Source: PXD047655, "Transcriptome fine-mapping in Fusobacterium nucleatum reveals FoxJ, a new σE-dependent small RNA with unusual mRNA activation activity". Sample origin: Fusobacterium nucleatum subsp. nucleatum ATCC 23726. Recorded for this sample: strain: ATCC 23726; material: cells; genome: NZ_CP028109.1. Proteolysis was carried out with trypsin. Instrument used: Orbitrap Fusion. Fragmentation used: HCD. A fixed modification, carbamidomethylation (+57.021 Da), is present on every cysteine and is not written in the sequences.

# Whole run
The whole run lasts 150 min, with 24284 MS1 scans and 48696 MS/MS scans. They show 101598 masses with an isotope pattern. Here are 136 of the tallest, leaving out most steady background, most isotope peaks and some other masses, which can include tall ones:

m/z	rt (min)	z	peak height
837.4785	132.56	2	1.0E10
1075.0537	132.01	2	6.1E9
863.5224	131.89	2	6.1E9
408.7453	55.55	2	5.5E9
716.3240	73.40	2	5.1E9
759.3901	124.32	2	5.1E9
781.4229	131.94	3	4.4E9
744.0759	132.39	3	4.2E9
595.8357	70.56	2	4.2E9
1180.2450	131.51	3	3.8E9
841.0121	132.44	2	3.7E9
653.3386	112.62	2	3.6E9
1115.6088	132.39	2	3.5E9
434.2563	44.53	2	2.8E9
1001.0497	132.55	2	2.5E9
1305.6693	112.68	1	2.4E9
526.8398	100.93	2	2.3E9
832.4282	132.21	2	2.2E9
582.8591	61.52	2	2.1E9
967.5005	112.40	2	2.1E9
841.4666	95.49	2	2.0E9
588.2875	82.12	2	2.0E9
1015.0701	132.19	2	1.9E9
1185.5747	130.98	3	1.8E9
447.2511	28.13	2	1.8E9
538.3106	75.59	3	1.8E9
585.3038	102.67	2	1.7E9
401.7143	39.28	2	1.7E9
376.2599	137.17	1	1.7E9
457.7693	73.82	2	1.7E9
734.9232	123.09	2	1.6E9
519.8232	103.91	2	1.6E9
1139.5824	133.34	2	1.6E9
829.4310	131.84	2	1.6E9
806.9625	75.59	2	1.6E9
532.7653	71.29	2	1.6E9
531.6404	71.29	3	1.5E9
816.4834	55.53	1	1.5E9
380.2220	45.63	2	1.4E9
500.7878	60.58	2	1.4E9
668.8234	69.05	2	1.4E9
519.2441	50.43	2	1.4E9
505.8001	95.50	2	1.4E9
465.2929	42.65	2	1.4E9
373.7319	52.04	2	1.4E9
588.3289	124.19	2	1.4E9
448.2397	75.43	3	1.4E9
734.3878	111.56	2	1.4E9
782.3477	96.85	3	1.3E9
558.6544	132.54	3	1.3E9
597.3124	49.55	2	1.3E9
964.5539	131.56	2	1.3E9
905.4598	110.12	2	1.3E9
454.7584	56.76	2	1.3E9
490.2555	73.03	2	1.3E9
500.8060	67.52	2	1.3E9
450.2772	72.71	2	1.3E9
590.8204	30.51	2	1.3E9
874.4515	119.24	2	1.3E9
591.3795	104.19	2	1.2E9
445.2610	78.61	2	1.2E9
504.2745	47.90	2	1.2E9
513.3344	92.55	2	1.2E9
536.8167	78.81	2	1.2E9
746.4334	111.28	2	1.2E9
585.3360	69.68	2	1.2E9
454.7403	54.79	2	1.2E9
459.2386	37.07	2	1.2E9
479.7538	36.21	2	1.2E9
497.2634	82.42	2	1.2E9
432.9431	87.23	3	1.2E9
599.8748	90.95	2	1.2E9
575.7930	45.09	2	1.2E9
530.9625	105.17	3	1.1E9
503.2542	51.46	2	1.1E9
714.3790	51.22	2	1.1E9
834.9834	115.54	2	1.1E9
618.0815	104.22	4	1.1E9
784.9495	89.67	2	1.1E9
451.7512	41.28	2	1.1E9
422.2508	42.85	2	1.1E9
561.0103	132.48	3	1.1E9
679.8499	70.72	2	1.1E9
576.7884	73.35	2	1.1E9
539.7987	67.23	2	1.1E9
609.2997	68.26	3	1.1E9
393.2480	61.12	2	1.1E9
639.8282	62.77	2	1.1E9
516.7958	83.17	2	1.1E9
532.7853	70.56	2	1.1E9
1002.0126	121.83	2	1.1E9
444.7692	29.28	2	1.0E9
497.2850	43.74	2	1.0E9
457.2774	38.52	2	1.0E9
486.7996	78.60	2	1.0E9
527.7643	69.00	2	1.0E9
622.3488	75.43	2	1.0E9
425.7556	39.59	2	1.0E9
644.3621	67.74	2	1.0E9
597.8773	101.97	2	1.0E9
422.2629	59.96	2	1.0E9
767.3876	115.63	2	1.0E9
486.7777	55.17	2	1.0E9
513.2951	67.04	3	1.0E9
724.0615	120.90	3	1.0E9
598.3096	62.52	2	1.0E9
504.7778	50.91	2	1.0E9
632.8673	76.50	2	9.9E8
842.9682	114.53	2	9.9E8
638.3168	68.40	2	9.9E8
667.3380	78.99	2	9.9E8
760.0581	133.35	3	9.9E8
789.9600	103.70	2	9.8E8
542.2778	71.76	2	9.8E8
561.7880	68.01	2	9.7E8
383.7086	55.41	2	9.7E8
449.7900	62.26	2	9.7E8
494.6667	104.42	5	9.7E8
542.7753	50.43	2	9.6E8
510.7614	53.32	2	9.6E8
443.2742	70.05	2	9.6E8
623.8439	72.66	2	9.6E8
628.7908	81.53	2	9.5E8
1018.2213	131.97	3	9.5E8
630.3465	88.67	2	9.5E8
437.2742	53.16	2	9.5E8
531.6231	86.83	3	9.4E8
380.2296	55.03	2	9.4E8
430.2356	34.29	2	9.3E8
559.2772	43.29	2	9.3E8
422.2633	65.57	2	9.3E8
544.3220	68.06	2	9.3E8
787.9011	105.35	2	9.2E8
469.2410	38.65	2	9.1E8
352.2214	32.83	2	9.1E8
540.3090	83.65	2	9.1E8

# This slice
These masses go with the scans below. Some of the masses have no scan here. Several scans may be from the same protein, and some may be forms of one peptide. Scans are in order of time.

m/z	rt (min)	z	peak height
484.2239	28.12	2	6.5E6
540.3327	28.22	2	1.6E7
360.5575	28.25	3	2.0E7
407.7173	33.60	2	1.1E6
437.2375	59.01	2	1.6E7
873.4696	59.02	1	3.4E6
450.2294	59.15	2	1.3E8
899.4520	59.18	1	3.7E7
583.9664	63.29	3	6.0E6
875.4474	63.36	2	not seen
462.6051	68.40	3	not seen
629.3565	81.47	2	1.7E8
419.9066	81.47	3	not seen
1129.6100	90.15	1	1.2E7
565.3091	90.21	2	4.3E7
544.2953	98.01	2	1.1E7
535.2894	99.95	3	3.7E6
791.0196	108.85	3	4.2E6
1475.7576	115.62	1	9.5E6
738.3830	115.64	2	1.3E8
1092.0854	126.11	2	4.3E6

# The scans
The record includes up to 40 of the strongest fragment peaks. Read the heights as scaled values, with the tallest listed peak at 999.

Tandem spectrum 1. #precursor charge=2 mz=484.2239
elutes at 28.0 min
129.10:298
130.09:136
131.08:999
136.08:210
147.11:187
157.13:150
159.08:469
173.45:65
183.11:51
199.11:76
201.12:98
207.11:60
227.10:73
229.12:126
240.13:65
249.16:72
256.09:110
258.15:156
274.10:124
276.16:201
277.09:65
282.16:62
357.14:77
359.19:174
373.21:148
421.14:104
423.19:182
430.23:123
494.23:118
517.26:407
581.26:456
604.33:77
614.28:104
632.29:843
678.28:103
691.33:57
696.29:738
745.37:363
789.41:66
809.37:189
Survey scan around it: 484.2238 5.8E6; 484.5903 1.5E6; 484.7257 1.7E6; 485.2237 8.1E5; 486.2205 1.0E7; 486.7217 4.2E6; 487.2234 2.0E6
Interpretation: SAIDSAM(+15.99)EK - 0.99
From: Chaperone protein DnaK (dnaK, Q8RH05)
Explained peaks: y1-H2O at 129.10, y1-NH3 at 130.09, a2 at 131.08, y1 at 147.11, b2 at 159.08, internal ID-CO at 201.12, internal ID at 229.12, internal DSA-H2O at 256.09, y2-H2O at 258.15, internal DSA at 274.10, y2 at 276.16, internal M(+15.99)E at 277.09, y3-CH4SO at 359.19, internal DSAM(+15.99) at 421.14, y3 at 423.19, y4-CH4SO at 430.23, y4 at 494.23, y5-CH4SO at 517.26, y5 at 581.26, y6-CH4SO at 632.29, y6-H2O at 678.28, y6 at 696.29, y7-CH4SO at 745.37, y7 at 809.37

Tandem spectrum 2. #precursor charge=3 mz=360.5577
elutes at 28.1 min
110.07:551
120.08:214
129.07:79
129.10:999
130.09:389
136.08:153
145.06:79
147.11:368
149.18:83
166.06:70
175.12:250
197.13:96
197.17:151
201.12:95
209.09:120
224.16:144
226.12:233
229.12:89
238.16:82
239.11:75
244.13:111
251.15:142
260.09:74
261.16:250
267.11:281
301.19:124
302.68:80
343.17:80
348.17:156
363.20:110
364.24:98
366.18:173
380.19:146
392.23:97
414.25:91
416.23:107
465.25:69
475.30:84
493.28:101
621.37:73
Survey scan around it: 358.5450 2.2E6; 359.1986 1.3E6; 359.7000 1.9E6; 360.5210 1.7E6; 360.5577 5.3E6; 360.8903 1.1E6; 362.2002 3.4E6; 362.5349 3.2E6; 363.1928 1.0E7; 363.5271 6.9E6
Interpretation: KIIHEVVNK - 0.99
From: R3H domain protein (HMPREF0397_1504, D5RE69)
Explained peaks: immonium H at 110.07, y1-H2O at 129.10, y1-NH3 at 130.09, y1 at 147.11, b4-NH3++ at 238.16, y2-NH3 at 244.13, y2 at 261.16, b5-NH3++ at 302.68, internal HEV-H2O at 348.17, y6++ at 363.20, internal IIH at 364.24, internal HEV at 366.18, internal IHE at 380.19, internal HEVV at 465.25, b4-NH3 at 475.30, internal IIHE at 493.28, b5 at 621.37

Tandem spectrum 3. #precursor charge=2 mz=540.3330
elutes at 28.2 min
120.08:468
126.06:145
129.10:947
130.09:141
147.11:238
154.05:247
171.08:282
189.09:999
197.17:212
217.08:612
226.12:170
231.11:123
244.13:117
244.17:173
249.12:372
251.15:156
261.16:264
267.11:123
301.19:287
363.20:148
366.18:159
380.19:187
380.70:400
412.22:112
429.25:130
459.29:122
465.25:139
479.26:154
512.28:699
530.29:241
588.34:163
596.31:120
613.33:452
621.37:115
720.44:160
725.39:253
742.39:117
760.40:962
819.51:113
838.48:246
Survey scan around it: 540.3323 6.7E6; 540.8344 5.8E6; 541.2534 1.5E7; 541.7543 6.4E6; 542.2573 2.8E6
Same neutral mass as scan 2, at another charge and at about the same time. Shared peaks include scan 2's b5, y1, y2 and y6++.
Interpretation: KIIHEVVNK - 0.99
From: R3H domain protein (HMPREF0397_1504, D5RE69)
Explained peaks: y1-H2O at 129.10, y1-NH3 at 130.09, y1 at 147.11, y2-NH3 at 244.13, y2 at 261.16, y6++ at 363.20, y4 at 459.29, y5 at 588.34, b5 at 621.37, b6 at 720.44, y6 at 725.39, b7 at 819.51, y7 at 838.48

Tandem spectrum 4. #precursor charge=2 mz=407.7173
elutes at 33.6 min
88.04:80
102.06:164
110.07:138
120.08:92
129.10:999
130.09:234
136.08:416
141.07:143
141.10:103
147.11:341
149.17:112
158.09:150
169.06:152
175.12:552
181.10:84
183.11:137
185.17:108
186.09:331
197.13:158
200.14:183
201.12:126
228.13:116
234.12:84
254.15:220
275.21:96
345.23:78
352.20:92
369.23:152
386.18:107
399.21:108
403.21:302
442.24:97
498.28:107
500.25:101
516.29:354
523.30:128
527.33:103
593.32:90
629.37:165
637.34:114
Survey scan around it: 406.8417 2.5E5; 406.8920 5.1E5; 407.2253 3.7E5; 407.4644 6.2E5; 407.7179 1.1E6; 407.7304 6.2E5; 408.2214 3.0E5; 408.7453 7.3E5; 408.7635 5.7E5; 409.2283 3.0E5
Interpretation: LNAM(+15.99)PPR - 0.95
From: R3H domain protein (HMPREF0397_1504, D5RE69)
Explained peaks: y1-NH3 at 158.09, y1 at 175.12, a2 at 200.14, b2 at 228.13, y3-NH3 at 352.20, y3 at 369.23, y5-CH4SO at 523.30, y6-CH4SO at 637.34

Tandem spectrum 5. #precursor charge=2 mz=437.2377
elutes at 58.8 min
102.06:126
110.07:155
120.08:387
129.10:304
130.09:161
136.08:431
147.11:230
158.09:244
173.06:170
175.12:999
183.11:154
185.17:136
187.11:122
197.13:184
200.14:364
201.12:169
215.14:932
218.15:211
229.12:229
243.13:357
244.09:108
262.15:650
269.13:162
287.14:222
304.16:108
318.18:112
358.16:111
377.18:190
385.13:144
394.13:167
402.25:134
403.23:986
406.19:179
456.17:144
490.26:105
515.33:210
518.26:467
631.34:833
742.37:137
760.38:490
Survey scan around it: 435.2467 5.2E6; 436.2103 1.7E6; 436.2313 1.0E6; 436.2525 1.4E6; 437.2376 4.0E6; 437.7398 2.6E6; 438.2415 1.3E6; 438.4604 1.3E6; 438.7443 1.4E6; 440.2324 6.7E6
Interpretation: IEIDVER - 0.98
From: R3H domain protein (HMPREF0397_1504, D5RE69)
Explained peaks: immonium E at 102.06, y1-NH3 at 158.09, y1 at 175.12, internal ID-CO at 201.12, a2 at 215.14, internal ID at 229.12, b2 at 243.13, y2-NH3 at 287.14, y2 at 304.16, internal EID at 358.16, y3 at 403.23, y4 at 518.26, y5 at 631.34, y6-H2O at 742.37, y6 at 760.38
Likely also present: CSHAFNVLDSR (3+, m/z 435.87): y2 at 262.15, y3 at 377.18, b3 at 385.13, b4 at 456.17, y4 at 490.26

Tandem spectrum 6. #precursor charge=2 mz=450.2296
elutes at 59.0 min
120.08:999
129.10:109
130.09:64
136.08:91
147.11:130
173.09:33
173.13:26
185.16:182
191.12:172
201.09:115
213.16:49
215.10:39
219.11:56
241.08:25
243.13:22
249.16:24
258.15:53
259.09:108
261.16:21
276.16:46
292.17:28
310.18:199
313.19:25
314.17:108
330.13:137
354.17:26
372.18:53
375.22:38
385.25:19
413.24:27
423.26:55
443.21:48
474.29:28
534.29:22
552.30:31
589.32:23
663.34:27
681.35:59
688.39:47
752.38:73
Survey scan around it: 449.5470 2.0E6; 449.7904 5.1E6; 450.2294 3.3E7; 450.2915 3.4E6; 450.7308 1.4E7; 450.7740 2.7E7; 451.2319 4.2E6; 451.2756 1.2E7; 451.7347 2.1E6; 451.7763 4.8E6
Interpretation: FAEELYK - 0.99
From: Chaperone protein DnaK (dnaK, Q8RH05)
Explained peaks: immonium F at 120.08, y1-H2O at 129.10, y1-NH3 at 130.09, immonium Y at 136.08, y1 at 147.11, internal AE-CO at 173.09, a2 at 191.12, internal AE at 201.09, b2 at 219.11, internal EE-H2O at 241.08, internal EL at 243.13, internal EE at 259.09, y2-H2O at 292.17, y2 at 310.18, internal AEE at 330.13, internal EEL-H2O at 354.17, internal EEL at 372.18, y3 at 423.26, internal AEEL at 443.21, y4-H2O at 534.29, y4 at 552.30, y5-H2O at 663.34, y5 at 681.35, y6 at 752.38
Likely also present: IVVDVVEK (2+, m/z 450.77): b2 at 213.16, y2 at 276.16, y3 at 375.22, y4 at 474.29, y5 at 589.32, y6 at 688.39

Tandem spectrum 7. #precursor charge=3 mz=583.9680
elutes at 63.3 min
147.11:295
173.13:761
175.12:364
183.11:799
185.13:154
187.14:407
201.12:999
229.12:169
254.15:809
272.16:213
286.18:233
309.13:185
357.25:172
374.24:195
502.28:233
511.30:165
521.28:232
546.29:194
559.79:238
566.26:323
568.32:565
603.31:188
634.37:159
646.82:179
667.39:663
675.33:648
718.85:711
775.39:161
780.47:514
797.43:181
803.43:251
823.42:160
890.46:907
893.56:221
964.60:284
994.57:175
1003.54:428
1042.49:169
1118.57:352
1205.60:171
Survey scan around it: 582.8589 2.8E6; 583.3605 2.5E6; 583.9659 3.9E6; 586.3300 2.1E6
Interpretation: VTISGSSN(+0.98)LSKEEIER - 0.99
From: Chaperone protein DnaK (dnaK, Q8RH05)
Explained peaks: a2 at 173.13, y1 at 175.12, b2-H2O at 183.11, b2 at 201.12, internal N(+0.98)L at 229.12, y8++ at 502.28, y4 at 546.29, y9++ at 559.79, y10++ at 603.31, y11++ at 646.82, y5 at 675.33, y13++ at 718.85, y14++ at 775.39, y6 at 803.43, y7 at 890.46, y8 at 1003.54, y9 at 1118.57, y10 at 1205.60

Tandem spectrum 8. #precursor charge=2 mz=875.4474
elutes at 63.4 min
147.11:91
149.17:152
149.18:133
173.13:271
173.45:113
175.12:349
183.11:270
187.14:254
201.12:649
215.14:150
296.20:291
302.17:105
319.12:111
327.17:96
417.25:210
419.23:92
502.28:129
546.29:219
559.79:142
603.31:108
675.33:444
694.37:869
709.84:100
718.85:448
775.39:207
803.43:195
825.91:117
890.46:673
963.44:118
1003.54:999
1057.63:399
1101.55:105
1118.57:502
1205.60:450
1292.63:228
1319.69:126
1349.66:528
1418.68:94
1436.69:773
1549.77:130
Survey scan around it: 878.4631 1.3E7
The same neutral mass as scan 7, at another charge and at about the same time. Recurring here: that scan's y8, y8++, y9, y9++, y10, y10++, y13++ and y14++.
Interpretation: VTISGSSN(+0.98)LSKEEIER - 0.99
From: Chaperone protein DnaK (dnaK, Q8RH05)
Explained peaks: a2 at 173.13, y1 at 175.12, b2-H2O at 183.11, internal TI-CO at 187.14, b2 at 201.12, internal TI at 215.14, b3-H2O at 296.20, internal TIS at 302.17, internal SGSS at 319.12, y3 at 417.25, y8++ at 502.28, y4 at 546.29, y9++ at 559.79, y10++ at 603.31, y5 at 675.33, y13-H2O++ at 709.84, y13++ at 718.85, y14++ at 775.39, y6 at 803.43, y15++ at 825.91, y7 at 890.46, y8 at 1003.54, y9-NH3 at 1101.55, y9 at 1118.57, y10 at 1205.60, y11 at 1292.63, y12 at 1349.66, y13-H2O at 1418.68, y13 at 1436.69, y14 at 1549.77

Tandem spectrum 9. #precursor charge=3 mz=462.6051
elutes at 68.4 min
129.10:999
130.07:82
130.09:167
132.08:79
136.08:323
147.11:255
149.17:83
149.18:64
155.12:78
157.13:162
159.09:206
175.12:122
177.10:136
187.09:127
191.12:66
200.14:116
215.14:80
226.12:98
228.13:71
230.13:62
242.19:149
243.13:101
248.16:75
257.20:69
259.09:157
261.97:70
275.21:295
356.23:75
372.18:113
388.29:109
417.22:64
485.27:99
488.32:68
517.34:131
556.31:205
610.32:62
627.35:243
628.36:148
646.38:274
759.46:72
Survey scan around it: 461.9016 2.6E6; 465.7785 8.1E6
Interpretation: KNIEAAIEELKK - 0.99
From: Chaperone protein DnaK (dnaK, Q8RH05)
Explained peaks: y1-H2O at 129.10, y1-NH3 at 130.09, y1 at 147.11, b2-NH3 at 226.12, y2-H2O at 257.20, y2 at 275.21, b3 at 356.23, internal IEE at 372.18, y3 at 388.29, b4 at 485.27, y4 at 517.34, b5 at 556.31, b6-NH3 at 610.32, b6 at 627.35, y5 at 646.38, y6 at 759.46

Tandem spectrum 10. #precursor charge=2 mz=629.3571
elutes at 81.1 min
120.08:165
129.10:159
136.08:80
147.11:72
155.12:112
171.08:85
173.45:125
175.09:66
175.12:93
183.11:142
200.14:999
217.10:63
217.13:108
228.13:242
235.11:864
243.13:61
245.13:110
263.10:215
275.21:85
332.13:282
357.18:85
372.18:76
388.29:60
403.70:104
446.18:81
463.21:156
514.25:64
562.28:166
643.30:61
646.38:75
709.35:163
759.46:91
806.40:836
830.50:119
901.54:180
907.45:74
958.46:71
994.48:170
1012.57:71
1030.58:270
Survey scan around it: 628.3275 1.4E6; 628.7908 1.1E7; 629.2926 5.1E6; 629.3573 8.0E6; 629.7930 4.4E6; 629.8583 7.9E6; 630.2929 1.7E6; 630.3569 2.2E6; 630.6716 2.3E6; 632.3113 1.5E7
Relative to scan 9, this peptide measures about 128.09 Da lighter. Shared peaks include scan 9's y1, y2, y3, y5 and y6. Moved by the same mass: that scan's b3 to 228.13 (b2 here), b4 to 357.18 (b3 here).
Interpretation: NIEAAIEELKK - 0.99
From: Chaperone protein DnaK (dnaK, Q8RH05)
Explained peaks: y1-H2O at 129.10, y1 at 147.11, a2 at 200.14, b2 at 228.13, y2 at 275.21, b3 at 357.18, internal IEE at 372.18, y3 at 388.29, y5 at 646.38, y6 at 759.46, y7 at 830.50, y8 at 901.54, y9-H2O at 1012.57, y9 at 1030.58
Likely also present: DFSTPFVCGAR (2+, m/z 628.79): y1 at 175.12, b2 at 263.10, y4 at 463.21, y5 at 562.28, y6 at 709.35, y7 at 806.40, y8 at 907.45, y9 at 994.48

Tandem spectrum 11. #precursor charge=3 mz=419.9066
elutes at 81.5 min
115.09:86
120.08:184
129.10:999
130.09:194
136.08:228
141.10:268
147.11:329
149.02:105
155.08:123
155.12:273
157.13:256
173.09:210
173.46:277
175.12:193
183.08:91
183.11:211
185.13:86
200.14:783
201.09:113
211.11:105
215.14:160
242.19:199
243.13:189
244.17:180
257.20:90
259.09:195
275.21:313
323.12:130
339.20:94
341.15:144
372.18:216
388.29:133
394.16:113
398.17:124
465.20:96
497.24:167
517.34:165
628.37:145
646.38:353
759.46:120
The same neutral mass as scan 10, in a different charge state and at about the same time. Shared peaks include scan 10's y1, y2, y3, y5 and y6.
Interpretation: NIEAAIEELKK - 0.99
From: Chaperone protein DnaK (dnaK, Q8RH05)
Explained peaks: y1-H2O at 129.10, y1-NH3 at 130.09, y1 at 147.11, a2 at 200.14, b2-NH3 at 211.11, y2-H2O at 257.20, y2 at 275.21, internal IEE at 372.18, y3 at 388.29, y4 at 517.34, y5-H2O at 628.37, y5 at 646.38, y6 at 759.46

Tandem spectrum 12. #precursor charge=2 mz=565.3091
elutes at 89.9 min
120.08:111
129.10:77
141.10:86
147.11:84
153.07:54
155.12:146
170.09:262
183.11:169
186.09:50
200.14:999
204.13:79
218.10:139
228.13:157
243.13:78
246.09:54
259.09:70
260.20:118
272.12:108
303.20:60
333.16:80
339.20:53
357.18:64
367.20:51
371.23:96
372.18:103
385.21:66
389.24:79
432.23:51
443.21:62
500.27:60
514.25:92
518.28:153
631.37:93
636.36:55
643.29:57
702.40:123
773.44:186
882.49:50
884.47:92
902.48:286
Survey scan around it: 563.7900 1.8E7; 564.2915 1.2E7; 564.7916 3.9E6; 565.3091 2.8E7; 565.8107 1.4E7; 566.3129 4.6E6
Compared with scan 11, this peptide measures about 128.09 Da lighter. The peaks in common include that scan's y1. Shifted by that mass: that scan's y3 to 260.20 (y2 here), y4 to 389.24 (y3 here), y5 to 518.28 (y4 here), y6 to 631.37 (y5 here).
Interpretation: NIEAAIEELK - 0.99
From: Chaperone protein DnaK (dnaK, Q8RH05)
Explained peaks: y1-H2O at 129.10, y1 at 147.11, a2 at 200.14, b2 at 228.13, internal IE at 243.13, internal EE at 259.09, y2 at 260.20, internal EAA at 272.12, b3 at 357.18, y3-H2O at 371.23, internal IEE at 372.18, internal IEAA at 385.21, y3 at 389.24, internal AIEE at 443.21, y4-H2O at 500.27, y4 at 518.28, y5 at 631.37, y6 at 702.40, y7 at 773.44, y8-H2O at 884.47, y8 at 902.48

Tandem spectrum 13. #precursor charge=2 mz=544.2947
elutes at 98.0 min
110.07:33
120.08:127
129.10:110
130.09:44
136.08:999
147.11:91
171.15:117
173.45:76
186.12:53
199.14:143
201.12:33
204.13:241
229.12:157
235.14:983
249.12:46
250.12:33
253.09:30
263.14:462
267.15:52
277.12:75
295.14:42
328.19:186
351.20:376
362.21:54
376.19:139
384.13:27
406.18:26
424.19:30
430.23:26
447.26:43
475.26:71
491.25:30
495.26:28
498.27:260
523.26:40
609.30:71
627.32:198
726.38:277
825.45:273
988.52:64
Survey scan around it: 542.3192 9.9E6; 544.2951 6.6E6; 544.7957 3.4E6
Interpretation: VYVVEFFGK - 0.99
From: R3H domain protein (HMPREF0397_1504, D5RE69)
Explained peaks: immonium F at 120.08, y1-H2O at 129.10, y1-NH3 at 130.09, immonium Y at 136.08, y1 at 147.11, internal VV-CO at 171.15, y2-H2O at 186.12, internal VV at 199.14, internal VE-CO at 201.12, y2 at 204.13, internal VE at 229.12, a2 at 235.14, internal EF-CO at 249.12, b2 at 263.14, internal FF-CO at 267.15, internal EF at 277.12, internal FF at 295.14, internal VVE at 328.19, y3 at 351.20, b3 at 362.21, internal VEF at 376.19, internal EFF-H2O at 406.18, internal EFF at 424.19, internal VVEF at 475.26, internal YVVE at 491.25, y4 at 498.27, internal VEFF at 523.26, y5-H2O at 609.30, y5 at 627.32, y6 at 726.38, y7 at 825.45, y8 at 988.52

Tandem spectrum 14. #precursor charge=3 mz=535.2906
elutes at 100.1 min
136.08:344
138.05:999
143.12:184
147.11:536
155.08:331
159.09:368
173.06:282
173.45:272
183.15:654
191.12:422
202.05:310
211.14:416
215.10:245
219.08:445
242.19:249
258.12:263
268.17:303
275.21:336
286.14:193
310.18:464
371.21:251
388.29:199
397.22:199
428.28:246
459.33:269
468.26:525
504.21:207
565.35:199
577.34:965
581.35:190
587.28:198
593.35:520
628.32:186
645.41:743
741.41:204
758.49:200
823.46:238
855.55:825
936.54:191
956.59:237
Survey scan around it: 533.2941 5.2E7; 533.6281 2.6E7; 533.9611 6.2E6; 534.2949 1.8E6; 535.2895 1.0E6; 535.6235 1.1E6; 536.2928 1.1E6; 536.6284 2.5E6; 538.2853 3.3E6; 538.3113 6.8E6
Interpretation: AMVDAFNPIWALKK - 0.90
Explained peaks: y1 at 147.11, immonium W at 159.09, y2 at 275.21, internal VDA at 286.14, internal IWA at 371.21, y3 at 388.29, internal PIW at 397.22, y7++ at 428.28, y4 at 459.33, internal PIWA at 468.26, internal PIWAL at 581.35, y5 at 645.41, y6 at 758.49, y7 at 855.55

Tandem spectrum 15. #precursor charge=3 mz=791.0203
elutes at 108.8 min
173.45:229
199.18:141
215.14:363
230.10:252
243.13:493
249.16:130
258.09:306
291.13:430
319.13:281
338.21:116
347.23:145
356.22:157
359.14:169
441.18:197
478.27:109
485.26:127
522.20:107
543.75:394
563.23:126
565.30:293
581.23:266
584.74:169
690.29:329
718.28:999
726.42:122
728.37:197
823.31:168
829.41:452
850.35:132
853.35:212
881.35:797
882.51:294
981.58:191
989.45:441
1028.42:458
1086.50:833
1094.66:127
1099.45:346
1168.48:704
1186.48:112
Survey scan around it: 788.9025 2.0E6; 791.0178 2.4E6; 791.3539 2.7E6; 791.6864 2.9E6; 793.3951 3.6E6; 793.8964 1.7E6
Interpretation: none found

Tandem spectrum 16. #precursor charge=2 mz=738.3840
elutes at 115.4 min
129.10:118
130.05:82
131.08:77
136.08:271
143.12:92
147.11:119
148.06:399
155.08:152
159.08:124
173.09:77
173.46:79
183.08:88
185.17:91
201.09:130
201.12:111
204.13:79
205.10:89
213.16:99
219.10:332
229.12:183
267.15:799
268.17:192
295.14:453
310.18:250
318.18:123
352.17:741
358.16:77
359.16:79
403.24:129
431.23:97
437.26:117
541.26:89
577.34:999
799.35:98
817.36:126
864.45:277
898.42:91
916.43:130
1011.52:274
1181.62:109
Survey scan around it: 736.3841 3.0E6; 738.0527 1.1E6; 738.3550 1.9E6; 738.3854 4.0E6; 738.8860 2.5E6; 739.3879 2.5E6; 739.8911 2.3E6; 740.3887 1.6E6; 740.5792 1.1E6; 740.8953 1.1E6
Interpretation: FFGLFGTEPGIYK - 0.99
From: R3H domain protein (HMPREF0397_1504, D5RE69)
Explained peaks: y1-H2O at 129.10, internal GT-CO at 131.08, immonium Y at 136.08, y1 at 147.11, internal PG at 155.08, internal GT at 159.08, internal FG at 205.10, a2 at 267.15, internal PGI at 268.17, b2 at 295.14, y2 at 310.18, internal FGL at 318.18, b3 at 352.17, internal PGIY at 431.23, y5 at 577.34, y8 at 864.45, y9 at 1011.52, y11 at 1181.62

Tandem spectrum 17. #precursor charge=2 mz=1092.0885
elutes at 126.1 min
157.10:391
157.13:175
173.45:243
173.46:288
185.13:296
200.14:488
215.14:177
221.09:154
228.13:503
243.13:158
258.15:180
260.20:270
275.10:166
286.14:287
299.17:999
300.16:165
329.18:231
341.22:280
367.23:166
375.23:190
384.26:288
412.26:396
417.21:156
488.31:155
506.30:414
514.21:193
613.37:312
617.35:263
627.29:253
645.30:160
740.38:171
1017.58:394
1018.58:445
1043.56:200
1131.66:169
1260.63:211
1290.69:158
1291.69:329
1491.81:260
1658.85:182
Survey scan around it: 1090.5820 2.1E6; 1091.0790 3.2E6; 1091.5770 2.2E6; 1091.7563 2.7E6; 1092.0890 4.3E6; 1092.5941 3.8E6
Interpretation: ALNILGVELTENEAVEIVEK - 0.90
From: R3H domain protein (HMPREF0397_1504, D5RE69)
Explained peaks: a2 at 157.13, b2 at 185.13, y2-H2O at 258.15, internal GVE at 286.14, b3 at 299.17, internal EAV at 300.16, internal LNI at 341.22, y3 at 375.23, a4 at 384.26, b4 at 412.26, y4 at 488.31, y5 at 617.35, y11 at 1260.63, y15 at 1658.85

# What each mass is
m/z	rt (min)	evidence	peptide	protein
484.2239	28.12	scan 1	SAIDSAM(+15.99)EK	dnaK
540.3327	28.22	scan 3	KIIHEVVNK	R3H domain protein (D5RE69)
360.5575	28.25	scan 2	KIIHEVVNK	R3H domain protein (D5RE69)
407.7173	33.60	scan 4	LNAM(+15.99)PPR	R3H domain protein (D5RE69)
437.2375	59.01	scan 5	IEIDVER	R3H domain protein (D5RE69)
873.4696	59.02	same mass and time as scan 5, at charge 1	IEIDVER	R3H domain protein (D5RE69)
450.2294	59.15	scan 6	FAEELYK	dnaK
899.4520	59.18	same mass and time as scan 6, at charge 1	FAEELYK	dnaK
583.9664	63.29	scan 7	VTISGSSN(+0.98)LSKEEIER	dnaK
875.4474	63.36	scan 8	VTISGSSN(+0.98)LSKEEIER	dnaK
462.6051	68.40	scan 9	KNIEAAIEELKK	dnaK
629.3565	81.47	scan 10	NIEAAIEELKK	dnaK
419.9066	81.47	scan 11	NIEAAIEELKK	dnaK
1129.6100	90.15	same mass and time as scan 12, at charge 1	NIEAAIEELK	dnaK
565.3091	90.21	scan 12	NIEAAIEELK	dnaK
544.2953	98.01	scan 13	VYVVEFFGK	R3H domain protein (D5RE69)
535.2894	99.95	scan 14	AMVDAFNPIWALKK	-
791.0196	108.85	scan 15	unknown	-
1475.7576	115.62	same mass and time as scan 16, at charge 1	FFGLFGTEPGIYK	R3H domain protein (D5RE69)
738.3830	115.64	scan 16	FFGLFGTEPGIYK	R3H domain protein (D5RE69)
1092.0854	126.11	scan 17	ALNILGVELTENEAVEIVEK	R3H domain protein (D5RE69)

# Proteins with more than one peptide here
- Scans 1, 6, 7, 8, 9, 10, 11 and 12: 6 peptides of Chaperone protein DnaK (dnaK, Q8RH05). These scans cover residues 470-485, 534-545, 553-561 and 569-575 of its 607 residues.
- Scans 2, 3, 4, 5, 13, 16 and 17: 6 peptides of R3H domain protein (HMPREF0397_1504, D5RE69). These scans cover residues 21-40, 47-59, 134-142, 171-177, 206-212 and 215-223 of its 247 residues.